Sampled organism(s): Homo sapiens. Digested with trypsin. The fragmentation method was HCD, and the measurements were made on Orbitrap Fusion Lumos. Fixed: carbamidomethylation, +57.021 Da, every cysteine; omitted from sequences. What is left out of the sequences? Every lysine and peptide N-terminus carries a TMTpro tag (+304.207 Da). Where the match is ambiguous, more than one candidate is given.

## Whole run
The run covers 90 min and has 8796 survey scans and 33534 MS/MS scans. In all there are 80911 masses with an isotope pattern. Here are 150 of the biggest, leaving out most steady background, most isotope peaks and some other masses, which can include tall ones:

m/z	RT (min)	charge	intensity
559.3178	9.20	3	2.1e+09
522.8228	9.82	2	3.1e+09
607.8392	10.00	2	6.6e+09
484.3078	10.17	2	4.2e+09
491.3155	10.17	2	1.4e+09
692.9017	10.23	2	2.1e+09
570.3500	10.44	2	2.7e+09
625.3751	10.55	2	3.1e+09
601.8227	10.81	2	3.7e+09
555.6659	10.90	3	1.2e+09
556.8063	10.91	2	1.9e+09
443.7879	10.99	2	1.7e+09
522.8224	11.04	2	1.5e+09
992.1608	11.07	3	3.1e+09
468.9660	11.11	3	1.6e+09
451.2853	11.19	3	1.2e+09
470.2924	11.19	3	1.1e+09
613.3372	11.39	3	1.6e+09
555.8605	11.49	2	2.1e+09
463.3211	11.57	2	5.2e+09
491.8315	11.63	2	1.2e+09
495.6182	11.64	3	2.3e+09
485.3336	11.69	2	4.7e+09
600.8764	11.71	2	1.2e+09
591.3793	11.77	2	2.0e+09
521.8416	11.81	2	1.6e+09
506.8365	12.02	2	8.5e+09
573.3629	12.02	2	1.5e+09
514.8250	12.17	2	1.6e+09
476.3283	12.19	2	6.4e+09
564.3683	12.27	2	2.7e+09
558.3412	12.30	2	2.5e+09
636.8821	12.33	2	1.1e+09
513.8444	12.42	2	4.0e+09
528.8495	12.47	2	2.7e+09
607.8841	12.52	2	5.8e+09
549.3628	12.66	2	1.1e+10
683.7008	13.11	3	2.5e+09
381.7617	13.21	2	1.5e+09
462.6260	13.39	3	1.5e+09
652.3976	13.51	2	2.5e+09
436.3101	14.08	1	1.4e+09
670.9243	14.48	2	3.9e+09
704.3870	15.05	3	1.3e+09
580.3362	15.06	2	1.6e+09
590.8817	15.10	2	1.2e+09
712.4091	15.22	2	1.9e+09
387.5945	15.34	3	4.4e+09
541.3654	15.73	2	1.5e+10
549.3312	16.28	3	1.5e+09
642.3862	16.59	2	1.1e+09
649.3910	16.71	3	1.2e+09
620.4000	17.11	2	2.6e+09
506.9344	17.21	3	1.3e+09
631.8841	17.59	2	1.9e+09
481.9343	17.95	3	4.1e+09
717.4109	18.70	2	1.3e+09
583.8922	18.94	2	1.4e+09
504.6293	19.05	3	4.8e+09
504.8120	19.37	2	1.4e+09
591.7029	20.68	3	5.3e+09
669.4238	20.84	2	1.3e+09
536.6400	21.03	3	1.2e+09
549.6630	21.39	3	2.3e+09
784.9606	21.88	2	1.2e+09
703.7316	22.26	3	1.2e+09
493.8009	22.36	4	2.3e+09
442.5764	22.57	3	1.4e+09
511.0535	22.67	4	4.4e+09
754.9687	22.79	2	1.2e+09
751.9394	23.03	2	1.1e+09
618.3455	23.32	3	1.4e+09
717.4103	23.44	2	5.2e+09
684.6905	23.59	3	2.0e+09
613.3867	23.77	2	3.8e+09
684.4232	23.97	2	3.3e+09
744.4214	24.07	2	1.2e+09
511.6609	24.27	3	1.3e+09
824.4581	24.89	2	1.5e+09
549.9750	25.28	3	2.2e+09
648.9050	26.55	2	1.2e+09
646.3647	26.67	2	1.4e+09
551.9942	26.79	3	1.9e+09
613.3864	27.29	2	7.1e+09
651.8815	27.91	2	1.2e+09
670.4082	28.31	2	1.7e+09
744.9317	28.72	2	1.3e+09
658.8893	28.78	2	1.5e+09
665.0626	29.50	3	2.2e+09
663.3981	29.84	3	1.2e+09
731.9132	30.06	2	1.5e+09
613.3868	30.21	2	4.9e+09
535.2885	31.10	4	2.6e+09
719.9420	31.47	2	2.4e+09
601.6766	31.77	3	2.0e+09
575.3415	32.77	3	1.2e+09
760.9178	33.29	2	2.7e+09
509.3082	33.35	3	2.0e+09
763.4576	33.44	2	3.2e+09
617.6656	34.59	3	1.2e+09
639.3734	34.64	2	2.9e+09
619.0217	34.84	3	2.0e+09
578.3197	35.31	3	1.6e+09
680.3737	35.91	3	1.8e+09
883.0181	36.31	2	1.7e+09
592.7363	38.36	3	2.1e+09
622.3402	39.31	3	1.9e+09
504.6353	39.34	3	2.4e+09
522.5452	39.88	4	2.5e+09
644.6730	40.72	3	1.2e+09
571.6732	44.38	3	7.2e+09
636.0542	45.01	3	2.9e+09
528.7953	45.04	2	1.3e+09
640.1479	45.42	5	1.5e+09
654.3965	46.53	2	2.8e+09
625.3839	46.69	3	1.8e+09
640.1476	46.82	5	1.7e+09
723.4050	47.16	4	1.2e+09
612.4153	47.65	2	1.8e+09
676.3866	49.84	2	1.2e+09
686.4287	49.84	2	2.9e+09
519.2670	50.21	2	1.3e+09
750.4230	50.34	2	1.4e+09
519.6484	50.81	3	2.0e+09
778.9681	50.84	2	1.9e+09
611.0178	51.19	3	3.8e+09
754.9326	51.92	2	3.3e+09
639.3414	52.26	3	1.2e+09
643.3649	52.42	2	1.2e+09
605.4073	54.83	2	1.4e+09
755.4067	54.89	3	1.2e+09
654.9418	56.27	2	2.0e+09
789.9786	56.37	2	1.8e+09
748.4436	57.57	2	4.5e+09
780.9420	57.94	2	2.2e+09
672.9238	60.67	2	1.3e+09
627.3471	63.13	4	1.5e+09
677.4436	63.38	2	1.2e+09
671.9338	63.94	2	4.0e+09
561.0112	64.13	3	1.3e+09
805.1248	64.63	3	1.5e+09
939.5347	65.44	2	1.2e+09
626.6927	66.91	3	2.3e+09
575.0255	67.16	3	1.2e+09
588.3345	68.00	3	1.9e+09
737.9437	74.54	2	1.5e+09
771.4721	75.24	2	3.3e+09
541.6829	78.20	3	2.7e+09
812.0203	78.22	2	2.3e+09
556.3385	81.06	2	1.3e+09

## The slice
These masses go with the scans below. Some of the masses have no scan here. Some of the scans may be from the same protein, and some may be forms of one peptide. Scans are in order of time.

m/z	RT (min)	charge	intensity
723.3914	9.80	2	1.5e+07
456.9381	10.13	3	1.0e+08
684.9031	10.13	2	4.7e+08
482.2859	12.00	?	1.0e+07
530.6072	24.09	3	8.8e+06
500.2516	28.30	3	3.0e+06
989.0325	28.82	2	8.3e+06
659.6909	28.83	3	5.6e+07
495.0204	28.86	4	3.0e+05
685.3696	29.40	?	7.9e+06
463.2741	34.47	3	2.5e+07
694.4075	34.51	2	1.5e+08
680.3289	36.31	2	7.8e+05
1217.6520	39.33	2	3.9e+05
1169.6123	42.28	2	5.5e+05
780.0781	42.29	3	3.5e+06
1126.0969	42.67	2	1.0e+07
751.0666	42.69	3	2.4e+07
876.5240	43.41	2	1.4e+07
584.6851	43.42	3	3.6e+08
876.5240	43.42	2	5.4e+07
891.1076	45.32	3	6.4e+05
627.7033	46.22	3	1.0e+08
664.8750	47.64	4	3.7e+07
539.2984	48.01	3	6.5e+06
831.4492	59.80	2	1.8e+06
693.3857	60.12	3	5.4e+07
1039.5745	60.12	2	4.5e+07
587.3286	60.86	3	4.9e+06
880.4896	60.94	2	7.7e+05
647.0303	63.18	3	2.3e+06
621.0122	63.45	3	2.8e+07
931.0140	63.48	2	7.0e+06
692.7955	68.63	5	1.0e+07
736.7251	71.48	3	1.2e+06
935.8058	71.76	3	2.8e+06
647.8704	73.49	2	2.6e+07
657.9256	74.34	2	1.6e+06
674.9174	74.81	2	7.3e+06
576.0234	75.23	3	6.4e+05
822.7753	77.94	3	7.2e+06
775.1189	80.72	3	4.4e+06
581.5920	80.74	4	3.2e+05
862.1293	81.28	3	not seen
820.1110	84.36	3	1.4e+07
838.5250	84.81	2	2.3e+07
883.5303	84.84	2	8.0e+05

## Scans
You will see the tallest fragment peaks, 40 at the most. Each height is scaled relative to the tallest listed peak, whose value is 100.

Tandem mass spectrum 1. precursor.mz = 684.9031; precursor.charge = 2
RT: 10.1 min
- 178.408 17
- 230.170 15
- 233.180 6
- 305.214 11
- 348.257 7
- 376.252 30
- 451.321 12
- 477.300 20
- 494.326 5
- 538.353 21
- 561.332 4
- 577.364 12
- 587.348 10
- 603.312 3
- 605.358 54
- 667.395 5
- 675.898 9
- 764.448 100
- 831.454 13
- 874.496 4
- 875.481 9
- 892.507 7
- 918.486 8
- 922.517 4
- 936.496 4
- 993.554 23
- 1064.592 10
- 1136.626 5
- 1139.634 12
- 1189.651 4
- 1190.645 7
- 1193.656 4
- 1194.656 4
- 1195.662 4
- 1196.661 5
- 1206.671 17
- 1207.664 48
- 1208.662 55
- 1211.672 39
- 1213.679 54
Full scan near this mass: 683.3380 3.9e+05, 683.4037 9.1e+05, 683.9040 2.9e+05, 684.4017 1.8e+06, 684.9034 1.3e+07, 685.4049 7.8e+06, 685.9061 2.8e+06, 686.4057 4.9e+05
Hits: {"ATQPESK": "firm, 99%"}
Labelled peaks: 305.214 -> cleaved tag | 348.257 -> a(1) | 376.252 -> b(1) | 451.321 -> y(1) | 477.300 -> b(2) | 538.353 -> y(2) | 577.364 -> a(3) | 587.348 -> b(3)-18 | 605.358 -> b(3) | 667.395 -> y(3) | 675.898 -> precursor-18^2 | 764.448 -> y(4) | 831.454 -> b(5) | 874.496 -> y(5)-18 | 875.481 -> y(5)-17 | 892.507 -> y(5) | 918.486 -> b(6) | 993.554 -> y(6)

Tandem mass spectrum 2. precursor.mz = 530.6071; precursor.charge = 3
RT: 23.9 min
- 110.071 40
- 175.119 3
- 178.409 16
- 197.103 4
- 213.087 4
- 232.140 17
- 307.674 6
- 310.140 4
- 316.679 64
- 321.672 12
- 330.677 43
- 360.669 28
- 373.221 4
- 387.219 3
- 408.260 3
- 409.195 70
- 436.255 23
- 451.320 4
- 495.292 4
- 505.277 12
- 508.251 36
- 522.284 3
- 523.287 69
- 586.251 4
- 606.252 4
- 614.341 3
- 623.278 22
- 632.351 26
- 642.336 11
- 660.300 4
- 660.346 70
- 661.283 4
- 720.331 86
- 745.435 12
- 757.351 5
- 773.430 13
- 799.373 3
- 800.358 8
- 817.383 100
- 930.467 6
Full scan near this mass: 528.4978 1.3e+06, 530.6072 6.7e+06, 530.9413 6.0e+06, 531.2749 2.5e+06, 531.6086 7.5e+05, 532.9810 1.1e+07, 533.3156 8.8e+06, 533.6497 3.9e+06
Hits: {"MSHLPPDFEGR": "firm, 99%"}
Labelled peaks: 110.071 -> immonium H | 175.119 -> y(1) | 213.087 -> PD internal | 232.140 -> y(2) | 310.140 -> PPD internal | 321.672 -> b(3)-18^2 | 330.677 -> b(3)^2 | 360.669 -> y(6)^2 | 387.219 -> b(4)^2 | 408.260 -> a(1) | 409.195 -> y(7)^2 | 436.255 -> b(1) | 495.292 -> a(2) | 505.277 -> b(2)-18 | 508.251 -> y(4) | 523.287 -> b(2) | 586.251 -> PPDFE internal | 606.252 -> y(5)-17 | 623.278 -> y(5) | 632.351 -> a(3) | 642.336 -> b(3)-18 | 660.346 -> b(3) | 720.331 -> y(6) | 745.435 -> a(4) | 773.430 -> b(4) | 799.373 -> y(7)-18 | 800.358 -> y(7)-17 | 817.383 -> y(7) | 930.467 -> y(8)

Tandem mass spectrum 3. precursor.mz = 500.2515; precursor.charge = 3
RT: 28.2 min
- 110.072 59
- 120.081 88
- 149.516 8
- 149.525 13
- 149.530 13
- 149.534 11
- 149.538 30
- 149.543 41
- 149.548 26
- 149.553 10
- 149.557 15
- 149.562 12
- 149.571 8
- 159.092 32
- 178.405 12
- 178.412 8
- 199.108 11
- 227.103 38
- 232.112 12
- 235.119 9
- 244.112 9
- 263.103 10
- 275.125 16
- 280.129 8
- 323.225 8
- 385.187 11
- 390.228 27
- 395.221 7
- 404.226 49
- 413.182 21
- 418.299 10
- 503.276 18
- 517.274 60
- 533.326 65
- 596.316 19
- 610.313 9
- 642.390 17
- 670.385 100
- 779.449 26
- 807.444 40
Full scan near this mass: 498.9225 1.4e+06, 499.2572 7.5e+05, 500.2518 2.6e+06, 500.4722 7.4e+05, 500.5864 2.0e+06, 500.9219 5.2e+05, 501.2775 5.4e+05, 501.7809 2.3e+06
Hits: {"LDHHPEWFN": "firm, 99%"}
Labelled peaks: 110.072 -> immonium H | 120.081 -> immonium F | 159.092 -> immonium W | 199.108 -> PE-28 internal | 227.103 -> PE internal | 235.119 -> HP internal | 263.103 -> y(2)-17 | 275.125 -> HH internal | 280.129 -> y(2) | 395.221 -> b(4)-18^2 | 404.226 -> b(4)^2 | 413.182 -> PEW internal | 418.299 -> b(1) | 517.274 -> b(6)^2 | 533.326 -> b(2) | 610.313 -> b(7)^2 | 642.390 -> a(3) | 670.385 -> b(3) | 779.449 -> a(4) | 807.444 -> b(4)

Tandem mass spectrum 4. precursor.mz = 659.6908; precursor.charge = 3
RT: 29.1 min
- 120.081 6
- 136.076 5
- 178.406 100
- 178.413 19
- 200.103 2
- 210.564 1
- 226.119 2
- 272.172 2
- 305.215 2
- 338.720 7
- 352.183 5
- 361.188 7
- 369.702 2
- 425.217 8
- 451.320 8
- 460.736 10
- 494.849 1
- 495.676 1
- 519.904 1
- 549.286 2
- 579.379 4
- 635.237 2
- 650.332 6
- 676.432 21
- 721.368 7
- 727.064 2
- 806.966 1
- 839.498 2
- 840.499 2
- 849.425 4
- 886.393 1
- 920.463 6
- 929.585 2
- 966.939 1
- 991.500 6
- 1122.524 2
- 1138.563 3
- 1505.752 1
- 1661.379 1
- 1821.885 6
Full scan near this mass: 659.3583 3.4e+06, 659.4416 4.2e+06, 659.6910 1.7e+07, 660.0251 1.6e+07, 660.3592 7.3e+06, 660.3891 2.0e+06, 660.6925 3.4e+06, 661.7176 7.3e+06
Hits: {"EDTAQAAFYPQK": "firm, 99%"}
Labelled peaks: 120.081 -> immonium F | 136.076 -> immonium Y | 305.215 -> cleaved tag | 338.720 -> y(3)^2 | 451.320 -> y(1) | 549.286 -> b(2) | 579.379 -> y(2) | 650.332 -> b(3) | 676.432 -> y(3) | 721.368 -> b(4) | 839.498 -> y(4) | 849.425 -> b(5) | 920.463 -> b(6) | 991.500 -> b(7) | 1138.563 -> b(8)

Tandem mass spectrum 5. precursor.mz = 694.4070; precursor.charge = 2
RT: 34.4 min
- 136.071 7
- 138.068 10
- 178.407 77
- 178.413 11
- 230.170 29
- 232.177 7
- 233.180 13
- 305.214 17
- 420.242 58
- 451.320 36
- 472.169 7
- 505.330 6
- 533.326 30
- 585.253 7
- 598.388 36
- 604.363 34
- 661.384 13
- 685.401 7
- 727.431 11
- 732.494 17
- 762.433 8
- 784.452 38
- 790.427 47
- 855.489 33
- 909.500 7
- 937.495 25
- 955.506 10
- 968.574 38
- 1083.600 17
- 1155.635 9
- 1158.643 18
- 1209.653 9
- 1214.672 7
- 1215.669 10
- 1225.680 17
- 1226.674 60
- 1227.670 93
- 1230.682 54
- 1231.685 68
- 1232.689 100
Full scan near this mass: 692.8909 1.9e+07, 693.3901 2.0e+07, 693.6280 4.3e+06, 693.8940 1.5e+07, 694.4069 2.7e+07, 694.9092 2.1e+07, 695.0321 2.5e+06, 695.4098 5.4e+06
Hits: {"DIAGEFK": "firm, 99%"}
Labelled peaks: 305.214 -> cleaved tag | 420.242 -> b(1) | 451.320 -> y(1) | 505.330 -> a(2) | 533.326 -> b(2) | 598.388 -> y(2) | 604.363 -> b(3) | 661.384 -> b(4) | 685.401 -> precursor-18^2 | 727.431 -> y(3) | 762.433 -> a(5) | 784.452 -> y(4) | 790.427 -> b(5) | 855.489 -> y(5) | 909.500 -> a(6) | 937.495 -> b(6) | 968.574 -> y(6)

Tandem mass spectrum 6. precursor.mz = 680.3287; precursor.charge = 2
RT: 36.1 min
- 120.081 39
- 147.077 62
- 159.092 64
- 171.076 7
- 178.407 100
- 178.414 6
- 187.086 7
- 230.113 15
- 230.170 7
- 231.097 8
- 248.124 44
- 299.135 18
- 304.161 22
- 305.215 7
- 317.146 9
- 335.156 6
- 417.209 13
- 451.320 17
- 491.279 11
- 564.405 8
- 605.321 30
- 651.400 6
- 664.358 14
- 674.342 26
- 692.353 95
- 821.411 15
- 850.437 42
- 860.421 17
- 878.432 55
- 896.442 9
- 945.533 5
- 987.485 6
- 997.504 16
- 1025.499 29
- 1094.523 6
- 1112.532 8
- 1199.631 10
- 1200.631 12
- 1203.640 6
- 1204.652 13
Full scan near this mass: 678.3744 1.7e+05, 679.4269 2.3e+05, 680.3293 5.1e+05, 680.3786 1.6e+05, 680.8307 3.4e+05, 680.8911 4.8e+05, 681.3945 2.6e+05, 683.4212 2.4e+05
Hits: {"GENSWFSTQ": "firm, 99%"}
Labelled peaks: 120.081 -> immonium F | 147.077 -> y(1) | 159.092 -> immonium W | 230.113 -> y(2)-18 | 231.097 -> y(2)-17 | 248.124 -> y(2) | 305.215 -> cleaved tag | 317.146 -> y(3)-18 | 335.156 -> y(3) | 491.279 -> b(2) | 605.321 -> b(3) | 664.358 -> a(4) | 674.342 -> b(4)-18 | 692.353 -> b(4) | 850.437 -> a(5) | 860.421 -> b(5)-18 | 878.432 -> b(5) | 997.504 -> a(6) | 1025.499 -> b(6) | 1094.523 -> b(7)-18 | 1112.532 -> b(7)

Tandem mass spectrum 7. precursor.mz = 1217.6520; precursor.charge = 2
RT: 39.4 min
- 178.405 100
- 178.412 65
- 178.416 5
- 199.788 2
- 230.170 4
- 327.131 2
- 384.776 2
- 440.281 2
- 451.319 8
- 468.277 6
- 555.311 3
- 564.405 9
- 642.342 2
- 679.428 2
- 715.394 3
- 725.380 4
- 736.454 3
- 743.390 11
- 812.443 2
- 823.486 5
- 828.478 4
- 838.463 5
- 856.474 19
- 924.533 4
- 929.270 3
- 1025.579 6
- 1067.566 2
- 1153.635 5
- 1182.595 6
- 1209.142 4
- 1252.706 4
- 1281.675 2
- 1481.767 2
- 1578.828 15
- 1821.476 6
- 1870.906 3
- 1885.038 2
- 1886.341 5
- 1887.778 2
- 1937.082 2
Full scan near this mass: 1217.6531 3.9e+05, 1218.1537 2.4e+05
Hits: {"YSSTLPNDVQTTSGDLK": "firm, 99%"}
Labelled peaks: 327.131 -> PND internal | 440.281 -> a(1) | 451.319 -> y(1) | 468.277 -> b(1) | 555.311 -> b(2) | 564.405 -> y(2) | 642.342 -> b(3) | 679.428 -> y(3) | 715.394 -> a(4) | 725.380 -> b(4)-18 | 736.454 -> y(4) | 743.390 -> b(4) | 823.486 -> y(5) | 828.478 -> a(5) | 838.463 -> b(5)-18 | 856.474 -> b(5) | 924.533 -> y(6) | 1025.579 -> y(7) | 1067.566 -> b(7) | 1153.635 -> y(8) | 1182.595 -> b(8) | 1209.142 -> precursor-17^2 | 1252.706 -> y(9) | 1281.675 -> b(9) | 1481.767 -> y(11) | 1578.828 -> y(12) | 1870.906 -> b(15)

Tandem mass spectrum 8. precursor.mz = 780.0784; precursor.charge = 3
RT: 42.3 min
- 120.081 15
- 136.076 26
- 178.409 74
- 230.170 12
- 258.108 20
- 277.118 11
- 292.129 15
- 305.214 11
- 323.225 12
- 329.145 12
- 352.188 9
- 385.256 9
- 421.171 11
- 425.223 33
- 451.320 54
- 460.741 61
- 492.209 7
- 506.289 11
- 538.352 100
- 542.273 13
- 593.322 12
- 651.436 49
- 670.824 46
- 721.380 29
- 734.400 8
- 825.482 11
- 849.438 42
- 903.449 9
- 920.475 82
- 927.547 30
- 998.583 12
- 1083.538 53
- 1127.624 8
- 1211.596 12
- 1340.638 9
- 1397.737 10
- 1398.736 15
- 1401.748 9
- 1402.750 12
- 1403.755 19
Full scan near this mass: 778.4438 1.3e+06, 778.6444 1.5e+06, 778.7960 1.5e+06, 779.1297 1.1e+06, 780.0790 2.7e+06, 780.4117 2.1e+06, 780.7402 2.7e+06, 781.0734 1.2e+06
Hits: {"SNSQQAYQEAFEISK": "firm, 99%"}
Labelled peaks: 120.081 -> immonium F | 136.076 -> immonium Y | 258.108 -> QE internal | 277.118 -> FE internal | 292.129 -> YQ internal | 305.214 -> cleaved tag | 329.145 -> QEA internal | 421.171 -> YQE internal | 451.320 -> y(1) | 492.209 -> AYQE internal | 506.289 -> b(2) | 538.352 -> y(2) | 593.322 -> b(3) | 651.436 -> y(3) | 721.380 -> b(4) | 849.438 -> b(5) | 903.449 -> b(6)-17 | 920.475 -> b(6) | 927.547 -> y(5) | 998.583 -> y(6) | 1083.538 -> b(7) | 1127.624 -> y(7) | 1211.596 -> b(8) | 1340.638 -> b(9)

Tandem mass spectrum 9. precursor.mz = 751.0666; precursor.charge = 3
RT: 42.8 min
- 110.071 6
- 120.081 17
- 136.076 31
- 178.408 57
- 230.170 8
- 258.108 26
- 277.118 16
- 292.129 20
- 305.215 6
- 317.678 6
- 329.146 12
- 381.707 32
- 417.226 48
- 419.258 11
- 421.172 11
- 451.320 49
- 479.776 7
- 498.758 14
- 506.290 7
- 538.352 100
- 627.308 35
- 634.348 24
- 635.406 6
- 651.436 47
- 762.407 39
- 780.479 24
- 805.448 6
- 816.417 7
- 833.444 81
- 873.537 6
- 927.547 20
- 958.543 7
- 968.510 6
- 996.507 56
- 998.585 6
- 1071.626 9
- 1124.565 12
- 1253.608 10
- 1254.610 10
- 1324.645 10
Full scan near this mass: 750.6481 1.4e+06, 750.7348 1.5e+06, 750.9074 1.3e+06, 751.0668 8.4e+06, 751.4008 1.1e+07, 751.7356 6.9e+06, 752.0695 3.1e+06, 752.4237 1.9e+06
Compared with scan 8, this peptide measures about 87.04 Da lighter. Shared peaks include that scan's y(1), y(2), y(3), y(5) and y(6). Shifted by that mass: scan 8's b(2) to 419.258 (b(1) here), b(3) to 506.290 (b(2) here), b(4) to 634.348 (b(3) here), b(5) to 762.407 (b(4) here), b(6) to 833.444 (b(5) here).
Hits: {"NSQQAYQEAFEISK": "firm, 99%"}
Labelled peaks: 120.081 -> immonium F | 136.076 -> immonium Y | 258.108 -> QE internal | 277.118 -> FE internal | 292.129 -> YQ internal | 305.215 -> cleaved tag | 329.146 -> QEA internal | 419.258 -> b(1) | 421.172 -> YQE internal | 451.320 -> y(1) | 506.290 -> b(2) | 538.352 -> y(2) | 634.348 -> b(3) | 651.436 -> y(3) | 762.407 -> b(4) | 780.479 -> y(4) | 805.448 -> a(5) | 816.417 -> b(5)-17 | 833.444 -> b(5) | 927.547 -> y(5) | 968.510 -> a(6) | 996.507 -> b(6) | 998.585 -> y(6) | 1124.565 -> b(7) | 1253.608 -> b(8) | 1254.610 -> b(8) 13C | 1324.645 -> b(9)

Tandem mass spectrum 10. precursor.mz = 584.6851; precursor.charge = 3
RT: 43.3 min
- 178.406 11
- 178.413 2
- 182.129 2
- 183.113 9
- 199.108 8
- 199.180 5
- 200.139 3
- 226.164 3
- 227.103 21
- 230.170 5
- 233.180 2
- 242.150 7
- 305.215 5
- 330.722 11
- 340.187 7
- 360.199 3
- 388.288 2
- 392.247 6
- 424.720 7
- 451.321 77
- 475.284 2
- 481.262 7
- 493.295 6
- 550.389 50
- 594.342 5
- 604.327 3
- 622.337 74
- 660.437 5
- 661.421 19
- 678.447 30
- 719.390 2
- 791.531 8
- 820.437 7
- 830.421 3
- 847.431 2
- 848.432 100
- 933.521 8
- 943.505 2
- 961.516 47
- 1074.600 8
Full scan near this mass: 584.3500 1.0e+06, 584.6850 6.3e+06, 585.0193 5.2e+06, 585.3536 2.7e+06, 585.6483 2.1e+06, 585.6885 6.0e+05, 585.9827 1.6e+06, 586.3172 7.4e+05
Hits: {"STEPELIQVK": "firm, 99%"}
Labelled peaks: 199.108 -> EP-28 internal | 226.164 -> y(1)^2 | 227.103 -> EP internal | 242.150 -> IQ internal | 305.215 -> cleaved tag | 340.187 -> PEL internal | 392.247 -> b(1) | 451.321 -> y(1) | 475.284 -> b(2)-18 | 493.295 -> b(2) | 550.389 -> y(2) | 594.342 -> a(3) | 604.327 -> b(3)-18 | 622.337 -> b(3) | 660.437 -> y(3)-18 | 661.421 -> y(3)-17 | 678.447 -> y(3) | 719.390 -> b(4) | 791.531 -> y(4) | 820.437 -> a(5) | 830.421 -> b(5)-18 | 848.432 -> b(5) | 933.521 -> a(6) | 943.505 -> b(6)-18 | 961.516 -> b(6) | 1074.600 -> b(7)

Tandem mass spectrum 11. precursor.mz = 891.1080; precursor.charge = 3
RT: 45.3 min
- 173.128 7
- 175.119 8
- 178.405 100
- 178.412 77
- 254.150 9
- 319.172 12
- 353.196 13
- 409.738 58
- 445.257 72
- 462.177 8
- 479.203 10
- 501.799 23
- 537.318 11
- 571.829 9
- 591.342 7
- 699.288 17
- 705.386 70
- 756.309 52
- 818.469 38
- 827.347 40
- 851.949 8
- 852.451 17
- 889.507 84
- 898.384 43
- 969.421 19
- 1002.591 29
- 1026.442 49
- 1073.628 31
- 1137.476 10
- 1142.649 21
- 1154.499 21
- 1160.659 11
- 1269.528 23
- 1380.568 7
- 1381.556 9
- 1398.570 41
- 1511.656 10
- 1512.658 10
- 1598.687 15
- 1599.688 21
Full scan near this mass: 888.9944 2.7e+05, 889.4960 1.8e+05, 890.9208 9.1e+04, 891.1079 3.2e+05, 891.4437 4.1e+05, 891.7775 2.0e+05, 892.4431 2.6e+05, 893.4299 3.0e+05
Hits: {"TANGGLALASIEDQGAAAGGYCGSR": "firm, 99%"}
Labelled peaks: 175.119 -> y(1) | 319.172 -> y(3) | 462.177 -> y(4)-17 | 479.203 -> y(4) | 591.342 -> b(3) | 699.288 -> y(6) | 705.386 -> b(5) | 756.309 -> y(7) | 818.469 -> b(6) | 827.347 -> y(8) | 889.507 -> b(7) | 898.384 -> y(9) | 969.421 -> y(10) | 1002.591 -> b(8) | 1026.442 -> y(11) | 1073.628 -> b(9) | 1137.476 -> y(12)-17 | 1142.649 -> b(10)-18 | 1154.499 -> y(12) | 1160.659 -> b(10) | 1269.528 -> y(13) | 1380.568 -> y(14)-18 | 1381.556 -> y(14)-17 | 1398.570 -> y(14) | 1511.656 -> y(15) | 1512.658 -> y(15) 13C | 1598.687 -> y(16) | 1599.688 -> y(16) 13C

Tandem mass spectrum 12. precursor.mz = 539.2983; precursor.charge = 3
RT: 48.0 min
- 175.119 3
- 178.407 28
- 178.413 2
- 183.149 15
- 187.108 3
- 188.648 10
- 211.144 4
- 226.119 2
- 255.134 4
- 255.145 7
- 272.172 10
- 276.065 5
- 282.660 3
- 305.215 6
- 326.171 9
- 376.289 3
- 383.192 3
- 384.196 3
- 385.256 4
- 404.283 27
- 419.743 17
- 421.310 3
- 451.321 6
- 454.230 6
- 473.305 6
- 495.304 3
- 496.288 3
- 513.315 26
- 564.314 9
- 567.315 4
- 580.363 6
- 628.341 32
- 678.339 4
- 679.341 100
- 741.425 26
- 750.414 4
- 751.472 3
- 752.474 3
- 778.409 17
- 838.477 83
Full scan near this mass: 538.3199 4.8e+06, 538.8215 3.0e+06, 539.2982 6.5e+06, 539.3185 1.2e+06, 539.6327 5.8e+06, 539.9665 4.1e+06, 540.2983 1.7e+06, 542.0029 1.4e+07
Hits: {"VCDVPLDQLPR": "firm, 99%"}
Labelled peaks: 175.119 -> y(1) | 183.149 -> PL-28 internal | 211.144 -> PL internal | 255.145 -> y(2)-17 | 272.172 -> y(2) | 276.065 -> CD internal | 305.215 -> cleaved tag | 326.171 -> PLD internal | 376.289 -> a(1) | 385.256 -> y(3) | 404.283 -> b(1) | 419.743 -> y(7)^2 | 454.230 -> PLDQ internal | 495.304 -> y(4)-18 | 496.288 -> y(4)-17 | 513.315 -> y(4) | 564.314 -> b(2) | 567.315 -> PLDQL internal | 628.341 -> y(5) | 679.341 -> b(3) | 741.425 -> y(6) | 750.414 -> a(4) | 778.409 -> b(4) | 838.477 -> y(7)

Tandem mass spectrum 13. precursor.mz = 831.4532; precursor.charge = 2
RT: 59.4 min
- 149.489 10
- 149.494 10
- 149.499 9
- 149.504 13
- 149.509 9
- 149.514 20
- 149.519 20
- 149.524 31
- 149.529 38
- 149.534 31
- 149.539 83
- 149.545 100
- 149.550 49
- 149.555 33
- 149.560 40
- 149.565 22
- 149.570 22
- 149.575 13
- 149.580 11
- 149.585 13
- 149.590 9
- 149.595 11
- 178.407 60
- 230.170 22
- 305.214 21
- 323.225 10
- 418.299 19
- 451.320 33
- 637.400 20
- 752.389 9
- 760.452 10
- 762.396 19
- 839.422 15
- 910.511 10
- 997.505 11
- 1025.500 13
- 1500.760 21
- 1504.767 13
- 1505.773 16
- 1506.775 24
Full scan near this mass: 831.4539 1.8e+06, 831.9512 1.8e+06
Hits: {"GENFSWWK": "good, 90%"}
Labelled peaks: 305.214 -> cleaved tag | 451.320 -> y(1) | 637.400 -> y(2) | 752.389 -> b(4) | 839.422 -> b(5) | 910.511 -> y(4) | 997.505 -> a(6) | 1025.500 -> b(6)

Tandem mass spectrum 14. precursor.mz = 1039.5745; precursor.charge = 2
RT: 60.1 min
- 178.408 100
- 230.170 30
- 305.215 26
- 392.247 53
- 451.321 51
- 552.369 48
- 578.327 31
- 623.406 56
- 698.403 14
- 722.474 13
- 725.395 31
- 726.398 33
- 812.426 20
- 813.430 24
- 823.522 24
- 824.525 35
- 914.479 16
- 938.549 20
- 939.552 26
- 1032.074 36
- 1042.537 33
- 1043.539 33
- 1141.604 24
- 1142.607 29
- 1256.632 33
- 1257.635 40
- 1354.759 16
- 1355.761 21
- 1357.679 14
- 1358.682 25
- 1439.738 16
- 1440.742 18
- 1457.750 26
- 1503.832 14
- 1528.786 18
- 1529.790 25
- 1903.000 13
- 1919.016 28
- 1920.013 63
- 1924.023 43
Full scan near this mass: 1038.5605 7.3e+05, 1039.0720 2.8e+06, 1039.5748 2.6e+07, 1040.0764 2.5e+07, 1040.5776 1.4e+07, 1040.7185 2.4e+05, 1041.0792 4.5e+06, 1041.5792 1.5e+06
Hits: {"SWFSTQVDTVATK": "firm, 99%"}
Labelled peaks: 305.215 -> cleaved tag | 392.247 -> b(1) | 451.321 -> y(1) | 552.369 -> y(2) | 578.327 -> b(2) | 623.406 -> y(3) | 722.474 -> y(4) | 725.395 -> b(3) | 812.426 -> b(4) | 823.522 -> y(5) | 938.549 -> y(6)

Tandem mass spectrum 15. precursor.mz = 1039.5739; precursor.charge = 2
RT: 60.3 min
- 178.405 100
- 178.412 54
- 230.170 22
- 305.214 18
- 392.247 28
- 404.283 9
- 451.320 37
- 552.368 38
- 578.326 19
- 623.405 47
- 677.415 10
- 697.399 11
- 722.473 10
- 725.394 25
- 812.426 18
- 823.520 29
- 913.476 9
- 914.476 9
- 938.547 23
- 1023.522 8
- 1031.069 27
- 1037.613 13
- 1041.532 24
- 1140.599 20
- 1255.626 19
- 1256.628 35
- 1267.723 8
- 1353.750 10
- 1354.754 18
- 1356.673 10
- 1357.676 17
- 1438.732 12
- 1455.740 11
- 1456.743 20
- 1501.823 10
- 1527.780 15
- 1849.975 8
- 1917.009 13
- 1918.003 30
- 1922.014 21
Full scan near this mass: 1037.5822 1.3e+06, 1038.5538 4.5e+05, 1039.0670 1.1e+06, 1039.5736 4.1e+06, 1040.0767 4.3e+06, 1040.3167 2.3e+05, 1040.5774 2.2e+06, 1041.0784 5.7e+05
Same precursor as scan 14 and at about the same time. Recurring here: scan 14's b(3), b(4), y(1), y(2), y(3), y(4), y(5) and y(6).
Hits: {"SWFSTQVDTVATK": "firm, 99%"}
Labelled peaks: 305.214 -> cleaved tag | 392.247 -> b(1) | 451.320 -> y(1) | 552.368 -> y(2) | 578.326 -> b(2) | 623.405 -> y(3) | 697.399 -> a(3) | 722.473 -> y(4) | 725.394 -> b(3) | 812.426 -> b(4) | 823.520 -> y(5) | 913.476 -> b(5) | 914.476 -> b(5) 13C | 938.547 -> y(6) | 1023.522 -> b(6)-18 | 1031.069 -> precursor-17^2 | 1037.613 -> y(7) | 1041.532 -> b(6) | 1140.599 -> b(7) | 1255.626 -> b(8) | 1353.750 -> y(10) | 1356.673 -> b(9) | 1357.676 -> b(9) 13C | 1455.740 -> b(10)

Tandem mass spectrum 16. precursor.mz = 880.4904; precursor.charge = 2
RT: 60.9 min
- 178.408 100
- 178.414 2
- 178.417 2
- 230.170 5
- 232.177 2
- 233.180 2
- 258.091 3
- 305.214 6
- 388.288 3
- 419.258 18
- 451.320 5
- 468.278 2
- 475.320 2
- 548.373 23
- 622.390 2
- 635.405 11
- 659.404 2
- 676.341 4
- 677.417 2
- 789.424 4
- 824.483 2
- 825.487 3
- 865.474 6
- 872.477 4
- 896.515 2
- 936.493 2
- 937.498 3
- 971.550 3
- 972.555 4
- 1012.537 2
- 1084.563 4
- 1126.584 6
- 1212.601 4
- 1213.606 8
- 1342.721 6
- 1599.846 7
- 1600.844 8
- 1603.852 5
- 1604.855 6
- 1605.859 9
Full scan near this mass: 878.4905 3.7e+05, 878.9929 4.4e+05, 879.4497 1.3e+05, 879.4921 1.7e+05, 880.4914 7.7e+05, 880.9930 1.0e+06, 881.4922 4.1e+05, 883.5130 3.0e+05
Hits: {"NPCIFFEPK": "firm, 99%"}
Labelled peaks: 305.214 -> cleaved tag | 419.258 -> b(1) | 451.320 -> y(1) | 548.373 -> y(2) | 659.404 -> y(3)-18 | 676.341 -> b(3) | 677.417 -> y(3) | 789.424 -> b(4) | 824.483 -> y(4) | 936.493 -> b(5) | 971.550 -> y(5) | 1212.601 -> b(7)

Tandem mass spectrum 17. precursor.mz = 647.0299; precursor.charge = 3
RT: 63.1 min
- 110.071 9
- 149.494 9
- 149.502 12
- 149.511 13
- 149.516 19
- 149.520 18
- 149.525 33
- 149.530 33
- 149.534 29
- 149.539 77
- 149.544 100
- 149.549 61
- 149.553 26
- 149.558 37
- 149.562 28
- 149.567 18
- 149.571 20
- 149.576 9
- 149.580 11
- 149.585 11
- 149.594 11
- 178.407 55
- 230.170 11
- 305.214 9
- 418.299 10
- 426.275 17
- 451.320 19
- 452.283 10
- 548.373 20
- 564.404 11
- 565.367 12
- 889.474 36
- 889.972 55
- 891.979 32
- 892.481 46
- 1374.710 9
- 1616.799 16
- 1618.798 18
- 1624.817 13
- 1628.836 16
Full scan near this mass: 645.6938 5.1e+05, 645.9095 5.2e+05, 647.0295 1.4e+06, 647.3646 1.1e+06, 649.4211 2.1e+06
Hits: {"FLFCSEFRPK": "fair, 80%"}
Labelled peaks: 305.214 -> cleaved tag | 426.275 -> y(4)^2 | 451.320 -> y(1) | 452.283 -> b(1) | 548.373 -> y(2) | 565.367 -> b(2) | 1374.710 -> y(8)

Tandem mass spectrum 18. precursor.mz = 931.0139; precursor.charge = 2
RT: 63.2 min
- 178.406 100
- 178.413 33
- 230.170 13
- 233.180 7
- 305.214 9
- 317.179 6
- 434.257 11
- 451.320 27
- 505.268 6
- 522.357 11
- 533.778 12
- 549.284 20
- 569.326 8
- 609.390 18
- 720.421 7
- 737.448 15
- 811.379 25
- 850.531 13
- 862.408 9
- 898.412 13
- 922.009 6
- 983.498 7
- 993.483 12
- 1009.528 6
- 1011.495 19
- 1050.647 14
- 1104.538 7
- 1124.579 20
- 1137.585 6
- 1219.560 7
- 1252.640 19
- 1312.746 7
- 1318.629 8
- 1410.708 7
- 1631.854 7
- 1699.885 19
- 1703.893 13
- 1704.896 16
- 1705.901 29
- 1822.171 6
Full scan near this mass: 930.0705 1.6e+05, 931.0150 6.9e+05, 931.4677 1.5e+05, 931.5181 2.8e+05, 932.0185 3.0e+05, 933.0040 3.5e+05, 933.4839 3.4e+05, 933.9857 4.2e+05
Hits: {"EDFDSLLQSAK": "firm, 99%"}
Labelled peaks: 305.214 -> cleaved tag | 434.257 -> b(1) | 451.320 -> y(1) | 522.357 -> y(2) | 549.284 -> b(2) | 609.390 -> y(3) | 720.421 -> y(4)-17 | 737.448 -> y(4) | 811.379 -> b(4) | 850.531 -> y(5) | 898.412 -> b(5) | 922.009 -> precursor-18^2 | 983.498 -> a(6) | 993.483 -> b(6)-18 | 1011.495 -> b(6) | 1050.647 -> y(7) | 1124.579 -> b(7) | 1252.640 -> b(8) | 1312.746 -> y(9) | 1410.708 -> b(10)

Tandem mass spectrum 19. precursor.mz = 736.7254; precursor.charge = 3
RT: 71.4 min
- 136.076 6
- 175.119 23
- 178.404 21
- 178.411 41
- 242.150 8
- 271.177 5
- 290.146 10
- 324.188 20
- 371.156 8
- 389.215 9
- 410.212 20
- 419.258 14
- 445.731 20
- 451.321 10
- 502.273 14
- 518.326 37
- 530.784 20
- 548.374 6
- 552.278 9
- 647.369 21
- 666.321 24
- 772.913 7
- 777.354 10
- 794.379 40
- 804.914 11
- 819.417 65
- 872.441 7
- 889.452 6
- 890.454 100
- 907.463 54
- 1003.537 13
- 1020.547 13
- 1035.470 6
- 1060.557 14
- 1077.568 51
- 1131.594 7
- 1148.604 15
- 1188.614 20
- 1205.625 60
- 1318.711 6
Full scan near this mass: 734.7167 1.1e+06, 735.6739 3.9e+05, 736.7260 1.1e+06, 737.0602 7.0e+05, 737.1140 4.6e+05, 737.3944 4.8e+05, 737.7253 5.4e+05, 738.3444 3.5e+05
Hits: {"NVEGDALGAGLLQNYVDR": "firm, 99%"}
Labelled peaks: 136.076 -> immonium Y | 175.119 -> y(1) | 242.150 -> LQ internal | 290.146 -> y(2) | 389.215 -> y(3) | 419.258 -> b(1) | 518.326 -> b(2) | 552.278 -> y(4) | 647.369 -> b(3) | 666.321 -> y(5) | 777.354 -> y(6)-17 | 794.379 -> y(6) | 819.417 -> b(5) | 872.441 -> b(6)-18 | 889.452 -> y(7)-18 | 890.454 -> b(6) | 907.463 -> y(7) | 1003.537 -> b(7) | 1020.547 -> y(8) | 1060.557 -> b(8) | 1077.568 -> y(9) | 1131.594 -> b(9) | 1148.604 -> y(10) | 1188.614 -> b(10) | 1205.625 -> y(11) | 1318.711 -> y(12)

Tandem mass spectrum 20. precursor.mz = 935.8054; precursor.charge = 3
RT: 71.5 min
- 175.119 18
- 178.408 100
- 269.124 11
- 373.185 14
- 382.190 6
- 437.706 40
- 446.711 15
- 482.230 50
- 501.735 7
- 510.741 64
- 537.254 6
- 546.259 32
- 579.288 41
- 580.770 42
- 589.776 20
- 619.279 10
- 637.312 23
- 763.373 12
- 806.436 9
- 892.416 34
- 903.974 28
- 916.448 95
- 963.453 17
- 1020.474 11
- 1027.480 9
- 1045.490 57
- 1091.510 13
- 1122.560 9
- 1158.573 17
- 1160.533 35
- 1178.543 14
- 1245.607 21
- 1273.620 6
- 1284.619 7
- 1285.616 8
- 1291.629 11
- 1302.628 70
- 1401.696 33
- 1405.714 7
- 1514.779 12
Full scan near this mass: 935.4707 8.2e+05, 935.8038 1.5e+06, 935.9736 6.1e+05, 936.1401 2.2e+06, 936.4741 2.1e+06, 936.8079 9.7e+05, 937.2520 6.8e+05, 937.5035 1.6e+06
Hits: {"CNPSEAGASLLVGSIEPSLSNQDR": "firm, 99%"}
Labelled peaks: 175.119 -> y(1) | 579.288 -> b(2) | 619.279 -> y(5) | 763.373 -> b(4) | 892.416 -> b(5) | 916.448 -> y(8) | 963.453 -> b(6) | 1020.474 -> b(7) | 1027.480 -> y(9)-18 | 1045.490 -> y(9) | 1091.510 -> b(8) | 1158.573 -> y(10) | 1160.533 -> b(9)-18 | 1178.543 -> b(9) | 1245.607 -> y(11) | 1273.620 -> b(10)-18 | 1284.619 -> y(12)-18 | 1285.616 -> y(12)-18 13C | 1291.629 -> b(10) | 1302.628 -> y(12) | 1401.696 -> y(13) | 1514.779 -> y(14)

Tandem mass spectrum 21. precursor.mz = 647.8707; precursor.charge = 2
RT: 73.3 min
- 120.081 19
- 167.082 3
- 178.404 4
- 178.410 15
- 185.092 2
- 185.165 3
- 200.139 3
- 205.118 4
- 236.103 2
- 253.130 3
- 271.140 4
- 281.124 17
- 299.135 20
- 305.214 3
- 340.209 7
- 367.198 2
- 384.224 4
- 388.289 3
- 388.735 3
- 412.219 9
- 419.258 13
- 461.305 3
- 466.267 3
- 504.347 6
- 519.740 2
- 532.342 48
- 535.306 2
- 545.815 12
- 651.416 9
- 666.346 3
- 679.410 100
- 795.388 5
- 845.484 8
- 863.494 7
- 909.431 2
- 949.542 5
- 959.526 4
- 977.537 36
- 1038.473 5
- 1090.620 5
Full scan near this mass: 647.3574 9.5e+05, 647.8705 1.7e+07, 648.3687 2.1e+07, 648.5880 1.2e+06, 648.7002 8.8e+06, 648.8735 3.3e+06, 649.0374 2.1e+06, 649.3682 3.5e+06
Hits: {"NIFPSNLVS": "firm, 99%"}
Labelled peaks: 120.081 -> immonium F | 167.082 -> PS-18 internal | 185.092 -> PS internal | 205.118 -> y(2) | 281.124 -> PSN-18 internal | 299.135 -> PSN internal | 305.214 -> cleaved tag | 412.219 -> PSNL internal | 419.258 -> b(1) | 504.347 -> a(2) | 532.342 -> b(2) | 651.416 -> a(3) | 679.410 -> b(3) | 845.484 -> b(5)-18 | 863.494 -> b(5) | 949.542 -> a(6) | 959.526 -> b(6)-18 | 977.537 -> b(6) | 1090.620 -> b(7)

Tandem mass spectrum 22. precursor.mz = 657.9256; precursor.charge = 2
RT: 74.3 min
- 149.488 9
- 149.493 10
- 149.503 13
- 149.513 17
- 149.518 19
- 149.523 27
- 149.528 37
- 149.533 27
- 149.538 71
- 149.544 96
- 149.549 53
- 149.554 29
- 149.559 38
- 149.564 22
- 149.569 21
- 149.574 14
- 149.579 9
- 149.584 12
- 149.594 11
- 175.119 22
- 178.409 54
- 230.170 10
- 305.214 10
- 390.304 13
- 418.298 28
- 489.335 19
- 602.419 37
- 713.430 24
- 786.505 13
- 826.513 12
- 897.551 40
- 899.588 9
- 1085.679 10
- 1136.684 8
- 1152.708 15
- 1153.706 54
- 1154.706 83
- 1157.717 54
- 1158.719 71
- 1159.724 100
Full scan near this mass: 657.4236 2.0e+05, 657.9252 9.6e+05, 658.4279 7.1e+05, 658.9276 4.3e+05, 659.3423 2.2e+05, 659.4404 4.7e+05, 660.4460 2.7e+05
Hits: {"IALPSILQR": "firm, 99%"}
Labelled peaks: 175.119 -> y(1) | 305.214 -> cleaved tag | 390.304 -> a(1) | 418.298 -> b(1) | 489.335 -> b(2) | 602.419 -> b(3) | 713.430 -> y(6) | 786.505 -> b(5) | 826.513 -> y(7) | 897.551 -> y(8) | 899.588 -> b(6)

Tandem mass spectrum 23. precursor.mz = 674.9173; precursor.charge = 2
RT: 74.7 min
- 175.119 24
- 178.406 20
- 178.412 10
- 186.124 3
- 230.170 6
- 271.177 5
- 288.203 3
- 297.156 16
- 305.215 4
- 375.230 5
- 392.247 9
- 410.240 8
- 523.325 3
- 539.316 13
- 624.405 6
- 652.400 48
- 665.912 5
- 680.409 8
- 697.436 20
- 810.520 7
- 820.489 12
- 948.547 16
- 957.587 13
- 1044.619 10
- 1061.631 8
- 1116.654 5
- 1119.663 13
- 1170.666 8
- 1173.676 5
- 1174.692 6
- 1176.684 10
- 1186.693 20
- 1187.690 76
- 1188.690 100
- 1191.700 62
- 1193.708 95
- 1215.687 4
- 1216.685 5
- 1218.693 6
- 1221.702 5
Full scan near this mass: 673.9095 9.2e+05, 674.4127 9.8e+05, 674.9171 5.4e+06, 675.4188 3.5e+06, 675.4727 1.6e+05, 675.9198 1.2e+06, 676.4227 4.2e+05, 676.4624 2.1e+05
Hits: {"SFLPAQLLR": "firm, 99%"}
Labelled peaks: 175.119 -> y(1) | 271.177 -> y(2)-17 | 288.203 -> y(2) | 297.156 -> PAQ internal | 305.215 -> cleaved tag | 392.247 -> b(1) | 410.240 -> LPAQ internal | 523.325 -> PAQLL internal | 539.316 -> b(2) | 624.405 -> a(3) | 652.400 -> b(3) | 665.912 -> precursor-18^2 | 680.409 -> y(6)-17 | 697.436 -> y(6) | 810.520 -> y(7) | 820.489 -> b(5) | 948.547 -> b(6) | 957.587 -> y(8) | 1061.631 -> b(7)

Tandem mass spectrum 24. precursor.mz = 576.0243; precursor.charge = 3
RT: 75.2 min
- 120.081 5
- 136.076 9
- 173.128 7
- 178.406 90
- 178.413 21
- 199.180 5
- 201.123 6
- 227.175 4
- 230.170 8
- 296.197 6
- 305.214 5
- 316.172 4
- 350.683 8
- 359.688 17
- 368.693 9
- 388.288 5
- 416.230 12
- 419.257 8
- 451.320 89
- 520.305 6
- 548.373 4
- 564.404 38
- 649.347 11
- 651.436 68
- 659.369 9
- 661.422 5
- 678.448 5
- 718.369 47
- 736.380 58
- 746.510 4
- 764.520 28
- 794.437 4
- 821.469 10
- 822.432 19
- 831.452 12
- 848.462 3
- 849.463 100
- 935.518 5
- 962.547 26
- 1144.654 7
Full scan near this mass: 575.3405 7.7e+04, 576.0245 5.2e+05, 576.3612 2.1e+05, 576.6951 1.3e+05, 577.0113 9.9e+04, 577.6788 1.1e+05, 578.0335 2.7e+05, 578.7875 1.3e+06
Hits: {"NTESLILSLK": "firm, 99%"}
Labelled peaks: 173.128 -> SL-28 internal | 199.180 -> LI-28 internal | 201.123 -> SL internal | 227.175 -> LI internal | 305.214 -> cleaved tag | 419.257 -> b(1) | 451.320 -> y(1) | 520.305 -> b(2) | 564.404 -> y(2) | 649.347 -> b(3) | 651.436 -> y(3) | 718.369 -> b(4)-18 | 736.380 -> b(4) | 746.510 -> y(4)-18 | 764.520 -> y(4) | 821.469 -> a(5) | 831.452 -> b(5)-18 | 849.463 -> b(5) | 962.547 -> b(6) | 1144.654 -> b(8)-18

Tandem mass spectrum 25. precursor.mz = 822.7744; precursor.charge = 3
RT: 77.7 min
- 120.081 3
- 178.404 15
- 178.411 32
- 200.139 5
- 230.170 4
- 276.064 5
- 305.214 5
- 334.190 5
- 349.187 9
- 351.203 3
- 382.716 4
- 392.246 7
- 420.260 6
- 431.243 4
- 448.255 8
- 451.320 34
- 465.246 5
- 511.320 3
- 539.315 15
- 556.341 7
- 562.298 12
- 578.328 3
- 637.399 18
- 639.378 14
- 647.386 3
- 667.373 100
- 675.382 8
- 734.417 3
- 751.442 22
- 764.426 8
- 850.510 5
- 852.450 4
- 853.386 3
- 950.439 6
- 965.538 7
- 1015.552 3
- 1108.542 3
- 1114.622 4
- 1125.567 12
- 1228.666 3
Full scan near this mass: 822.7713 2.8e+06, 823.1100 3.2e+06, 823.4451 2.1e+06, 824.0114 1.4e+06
Hits: not identified

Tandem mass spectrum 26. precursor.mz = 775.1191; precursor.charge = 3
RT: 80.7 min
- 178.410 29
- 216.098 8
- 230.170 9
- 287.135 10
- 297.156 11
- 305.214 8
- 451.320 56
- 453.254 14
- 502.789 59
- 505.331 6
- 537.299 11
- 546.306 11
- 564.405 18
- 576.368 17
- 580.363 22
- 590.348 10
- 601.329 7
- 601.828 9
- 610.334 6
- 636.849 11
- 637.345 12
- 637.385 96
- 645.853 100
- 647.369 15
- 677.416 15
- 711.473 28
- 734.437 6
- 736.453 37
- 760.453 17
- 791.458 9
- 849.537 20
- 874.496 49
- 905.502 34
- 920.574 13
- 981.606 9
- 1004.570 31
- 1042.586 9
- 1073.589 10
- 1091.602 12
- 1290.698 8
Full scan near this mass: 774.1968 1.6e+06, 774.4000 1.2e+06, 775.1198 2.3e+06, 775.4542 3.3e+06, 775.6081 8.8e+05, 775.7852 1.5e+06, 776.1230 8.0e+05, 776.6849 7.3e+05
Hits: {"SLATGGNVSQALALVGEK": "firm, 99%"}
Labelled peaks: 216.098 -> SQ internal | 287.135 -> SQA internal | 305.214 -> cleaved tag | 451.320 -> y(1) | 505.331 -> b(2) | 576.368 -> b(3) | 580.363 -> y(2) | 637.385 -> y(3) | 677.416 -> b(4) | 734.437 -> b(5) | 736.453 -> y(4) | 791.458 -> b(6) | 849.537 -> y(5) | 874.496 -> y(15)^2 | 905.502 -> b(7) | 920.574 -> y(6) | 1004.570 -> b(8) | 1073.589 -> b(9)-18 | 1091.602 -> b(9) | 1290.698 -> b(11)

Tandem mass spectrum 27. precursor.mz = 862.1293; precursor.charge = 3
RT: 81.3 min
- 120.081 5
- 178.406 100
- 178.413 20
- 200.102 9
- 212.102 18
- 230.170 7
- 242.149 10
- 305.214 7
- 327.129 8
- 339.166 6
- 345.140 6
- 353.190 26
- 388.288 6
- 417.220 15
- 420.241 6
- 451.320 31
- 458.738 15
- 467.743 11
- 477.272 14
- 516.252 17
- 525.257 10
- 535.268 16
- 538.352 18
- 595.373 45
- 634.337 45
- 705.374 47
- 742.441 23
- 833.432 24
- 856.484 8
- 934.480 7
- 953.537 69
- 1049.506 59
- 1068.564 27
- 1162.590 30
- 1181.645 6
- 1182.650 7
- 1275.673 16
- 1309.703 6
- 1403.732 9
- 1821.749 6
Hits: {"DDVAQTDLLQIDPNFGSK": "firm, 99%"}
Labelled peaks: 120.081 -> immonium F | 200.102 -> AQ internal | 212.102 -> PN internal | 242.149 -> LQ internal | 305.214 -> cleaved tag | 327.129 -> DPN internal | 345.140 -> QTD internal | 420.241 -> b(1) | 451.320 -> y(1) | 477.272 -> y(6)^2 | 535.268 -> b(2) | 538.352 -> y(2) | 595.373 -> y(3) | 634.337 -> b(3) | 705.374 -> b(4) | 742.441 -> y(4) | 833.432 -> b(5) | 856.484 -> y(5) | 934.480 -> b(6) | 953.537 -> y(6) | 1049.506 -> b(7) | 1068.564 -> y(7) | 1162.590 -> b(8) | 1181.645 -> y(8) | 1182.650 -> y(8) 13C | 1275.673 -> b(9) | 1309.703 -> y(9) | 1403.732 -> b(10)

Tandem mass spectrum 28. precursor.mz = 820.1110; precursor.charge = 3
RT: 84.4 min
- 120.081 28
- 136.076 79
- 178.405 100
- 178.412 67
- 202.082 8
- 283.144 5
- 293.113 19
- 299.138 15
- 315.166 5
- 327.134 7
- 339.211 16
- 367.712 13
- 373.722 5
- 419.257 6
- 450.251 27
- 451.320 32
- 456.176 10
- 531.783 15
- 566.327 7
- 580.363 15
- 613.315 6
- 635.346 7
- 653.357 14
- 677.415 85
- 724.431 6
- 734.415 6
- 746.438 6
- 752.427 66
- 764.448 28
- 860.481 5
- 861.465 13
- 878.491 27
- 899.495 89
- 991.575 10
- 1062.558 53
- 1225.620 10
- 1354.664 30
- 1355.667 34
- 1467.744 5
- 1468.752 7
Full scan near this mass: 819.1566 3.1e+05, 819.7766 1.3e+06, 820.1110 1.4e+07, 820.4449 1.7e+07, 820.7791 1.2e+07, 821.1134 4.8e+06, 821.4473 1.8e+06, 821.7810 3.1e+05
Hits: {"NFSVFYYEILNSPEK": "firm, 99%"}
Labelled peaks: 120.081 -> immonium F | 136.076 -> immonium Y | 202.082 -> NS internal | 293.113 -> YE internal | 299.138 -> YY-28 internal | 315.166 -> LNS internal | 327.134 -> YY internal | 339.211 -> y(3)^2 | 373.722 -> y(4)-18^2 | 419.257 -> b(1) | 451.320 -> y(1) | 456.176 -> YYE internal | 566.327 -> b(2) | 580.363 -> y(2) | 635.346 -> b(3)-18 | 653.357 -> b(3) | 677.415 -> y(3) | 724.431 -> a(4) | 734.415 -> b(4)-18 | 746.438 -> y(4)-18 | 752.427 -> b(4) | 764.448 -> y(4) | 860.481 -> y(5)-18 | 861.465 -> y(5)-17 | 878.491 -> y(5) | 899.495 -> b(5) | 991.575 -> y(6) | 1062.558 -> b(6) | 1225.620 -> b(7) | 1354.664 -> b(8) | 1355.667 -> b(8) 13C | 1467.744 -> b(9) | 1468.752 -> b(9) 13C

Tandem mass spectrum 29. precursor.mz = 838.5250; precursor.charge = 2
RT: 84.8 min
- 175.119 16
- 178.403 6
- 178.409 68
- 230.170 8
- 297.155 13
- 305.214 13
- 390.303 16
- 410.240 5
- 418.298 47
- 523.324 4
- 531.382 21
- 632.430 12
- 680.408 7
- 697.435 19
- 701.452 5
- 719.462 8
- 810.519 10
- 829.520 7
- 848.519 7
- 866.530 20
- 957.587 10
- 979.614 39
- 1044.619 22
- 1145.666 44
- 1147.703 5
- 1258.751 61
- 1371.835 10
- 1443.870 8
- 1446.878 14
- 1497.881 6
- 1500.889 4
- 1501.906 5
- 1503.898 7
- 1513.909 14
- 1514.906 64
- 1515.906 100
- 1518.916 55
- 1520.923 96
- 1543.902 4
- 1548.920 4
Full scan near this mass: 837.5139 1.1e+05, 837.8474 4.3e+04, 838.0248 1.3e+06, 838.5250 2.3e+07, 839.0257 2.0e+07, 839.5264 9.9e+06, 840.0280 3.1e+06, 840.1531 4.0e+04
Compared with scan 23, the neutral mass is about 327.22 Da heavier. Recurring here: scan 23's y(1), y(6), y(7) and y(8). Shifted by that mass: that scan's b(1) to 719.462 (b(4) here), b(2) to 866.530 (b(5) here), b(3) to 979.614 (b(6) here), b(5) to 1147.703 (b(8) here).
Hits: {"LLTSFLPAQLLR": "firm, 99%"}
Labelled peaks: 175.119 -> y(1) | 297.155 -> PAQ internal | 305.214 -> cleaved tag | 390.303 -> a(1) | 410.240 -> LPAQ internal | 418.298 -> b(1) | 523.324 -> PAQLL internal | 531.382 -> b(2) | 632.430 -> b(3) | 680.408 -> y(6)-17 | 697.435 -> y(6) | 701.452 -> b(4)-18 | 719.462 -> b(4) | 810.519 -> y(7) | 829.520 -> precursor-18^2 | 848.519 -> b(5)-18 | 866.530 -> b(5) | 957.587 -> y(8) | 979.614 -> b(6) | 1044.619 -> y(9) | 1145.666 -> y(10) | 1147.703 -> b(8) | 1258.751 -> y(11)

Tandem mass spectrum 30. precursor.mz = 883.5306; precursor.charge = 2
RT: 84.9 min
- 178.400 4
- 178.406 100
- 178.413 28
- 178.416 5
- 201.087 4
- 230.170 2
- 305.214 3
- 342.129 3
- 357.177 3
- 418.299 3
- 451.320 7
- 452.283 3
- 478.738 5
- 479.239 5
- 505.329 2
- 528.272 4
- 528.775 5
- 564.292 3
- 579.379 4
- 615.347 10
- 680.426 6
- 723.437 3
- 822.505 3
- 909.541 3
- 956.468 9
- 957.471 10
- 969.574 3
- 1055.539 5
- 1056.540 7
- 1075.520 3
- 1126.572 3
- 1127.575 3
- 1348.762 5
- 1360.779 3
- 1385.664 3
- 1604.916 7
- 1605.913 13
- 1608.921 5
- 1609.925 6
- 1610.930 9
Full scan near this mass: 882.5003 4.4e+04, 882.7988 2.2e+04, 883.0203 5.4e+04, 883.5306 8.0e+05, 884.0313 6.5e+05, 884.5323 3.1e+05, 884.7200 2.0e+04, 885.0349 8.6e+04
Hits: {"LSAFVFPGELLLR": "good, 90%"}
Labelled peaks: 305.214 -> cleaved tag | 418.299 -> b(1) | 505.329 -> b(2) | 723.437 -> b(4) | 822.505 -> b(5) | 969.574 -> b(6) | 1348.762 -> y(12)

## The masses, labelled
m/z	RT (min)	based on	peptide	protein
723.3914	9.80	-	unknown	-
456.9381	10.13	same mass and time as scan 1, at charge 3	ATQPESK	YWHAB
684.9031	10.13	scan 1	ATQPESK	YWHAB
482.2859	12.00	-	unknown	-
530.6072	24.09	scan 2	MSHLPPDFEGR	VPS28
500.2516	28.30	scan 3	LDHHPEWFN	PCBD1
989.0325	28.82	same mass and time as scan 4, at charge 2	EDTAQAAFYPQK	TJP1
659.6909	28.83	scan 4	EDTAQAAFYPQK	TJP1
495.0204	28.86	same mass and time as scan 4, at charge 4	EDTAQAAFYPQK	TJP1
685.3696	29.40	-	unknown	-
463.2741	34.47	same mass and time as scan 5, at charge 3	DIAGEFK	ATL3
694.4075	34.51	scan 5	DIAGEFK	ATL3
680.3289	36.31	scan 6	GENSWFSTQ	SLC3A2
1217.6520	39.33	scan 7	YSSTLPNDVQTTSGDLK	MTNAP1
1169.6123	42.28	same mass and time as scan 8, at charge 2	SNSQQAYQEAFEISK	YWHAB
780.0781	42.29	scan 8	SNSQQAYQEAFEISK	YWHAB
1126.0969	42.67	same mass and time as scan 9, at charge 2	NSQQAYQEAFEISK	YWHAB
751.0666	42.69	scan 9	NSQQAYQEAFEISK	YWHAB
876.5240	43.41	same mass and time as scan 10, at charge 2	STEPELIQVK	SLC1A5
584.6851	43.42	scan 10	STEPELIQVK	SLC1A5
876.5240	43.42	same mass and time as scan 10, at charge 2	STEPELIQVK	SLC1A5
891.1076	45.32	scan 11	TANGGLALASIEDQGAAAGGYCGSR	SLC1A5
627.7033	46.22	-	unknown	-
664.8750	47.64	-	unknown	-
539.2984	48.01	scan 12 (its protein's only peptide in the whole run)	VCDVPLDQLPR	BPGM (rests on one peptide)
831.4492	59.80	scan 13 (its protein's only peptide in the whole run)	GENFSWWK	NUDT18 (rests on one peptide)
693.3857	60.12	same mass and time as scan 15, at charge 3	SWFSTQVDTVATK	SLC3A2
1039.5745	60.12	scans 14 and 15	SWFSTQVDTVATK	SLC3A2
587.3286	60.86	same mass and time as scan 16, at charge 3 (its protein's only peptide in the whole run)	NPCIFFEPK	BCKDHB (rests on one peptide)
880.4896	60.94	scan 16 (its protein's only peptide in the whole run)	NPCIFFEPK	BCKDHB (rests on one peptide)
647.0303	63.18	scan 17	FLFCSEFRPK (uncertain)	HMGB3, if the peptide is right
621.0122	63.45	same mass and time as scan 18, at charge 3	EDFDSLLQSAK	SLC3A2
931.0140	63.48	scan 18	EDFDSLLQSAK	SLC3A2
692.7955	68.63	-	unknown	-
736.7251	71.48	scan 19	NVEGDALGAGLLQNYVDR	SLC1A5
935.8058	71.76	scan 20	CNPSEAGASLLVGSIEPSLSNQDR	MTNAP1
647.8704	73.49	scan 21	NIFPSNLVS	SLC1A5
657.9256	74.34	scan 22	IALPSILQR	VPS8
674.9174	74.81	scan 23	SFLPAQLLR	SLC3A2
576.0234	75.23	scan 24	NTESLILSLK	MTNAP1
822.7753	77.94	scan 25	unknown	-
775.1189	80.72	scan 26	SLATGGNVSQALALVGEK	VPS8
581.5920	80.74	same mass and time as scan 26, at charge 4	SLATGGNVSQALALVGEK	VPS8
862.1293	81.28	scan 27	DDVAQTDLLQIDPNFGSK	SLC3A2
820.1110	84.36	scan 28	NFSVFYYEILNSPEK	YWHAB (or a close relative)
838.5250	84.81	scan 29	LLTSFLPAQLLR	SLC3A2
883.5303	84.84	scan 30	LSAFVFPGELLLR	SLC1A5

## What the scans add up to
- Scans 1, 8, 9 and 28: 4 peptides of 14-3-3 protein beta/alpha (YWHAB, P31946). These scans cover residues 111-117, 145-159 and 175-189 of its 246 residues. 1 of the peptides could also come from a close relative.
- Scans 6, 14, 15, 18, 23, 27 and 29: 6 peptides of Amino acid transporter heavy chain SLC3A2 (SLC3A2, P08195). These scans cover residues 270-298, 314-329 and 440-451 of its 630 residues.
- Scans 7, 20 and 24: 3 peptides of Mitochondrial nucleoid-associated protein 1 (MTNAP1, Q9BSJ5). These scans cover residues 164-187, 189-205 and 274-283 of its 609 residues.
- Scans 10, 11, 19, 21 and 30: 5 peptides of Neutral amino acid transporter B(0) (SLC1A5, Q15758). These scans cover residues 18-42, 86-98, 190-198, 471-488 and 493-502 of its 541 residues.
- Scans 22 and 26: 2 peptides of Vacuolar protein sorting-associated protein 8 homolog (VPS8, Q8N3P4). These scans cover residues 454-471 and 1184-1192 of its 1428 residues.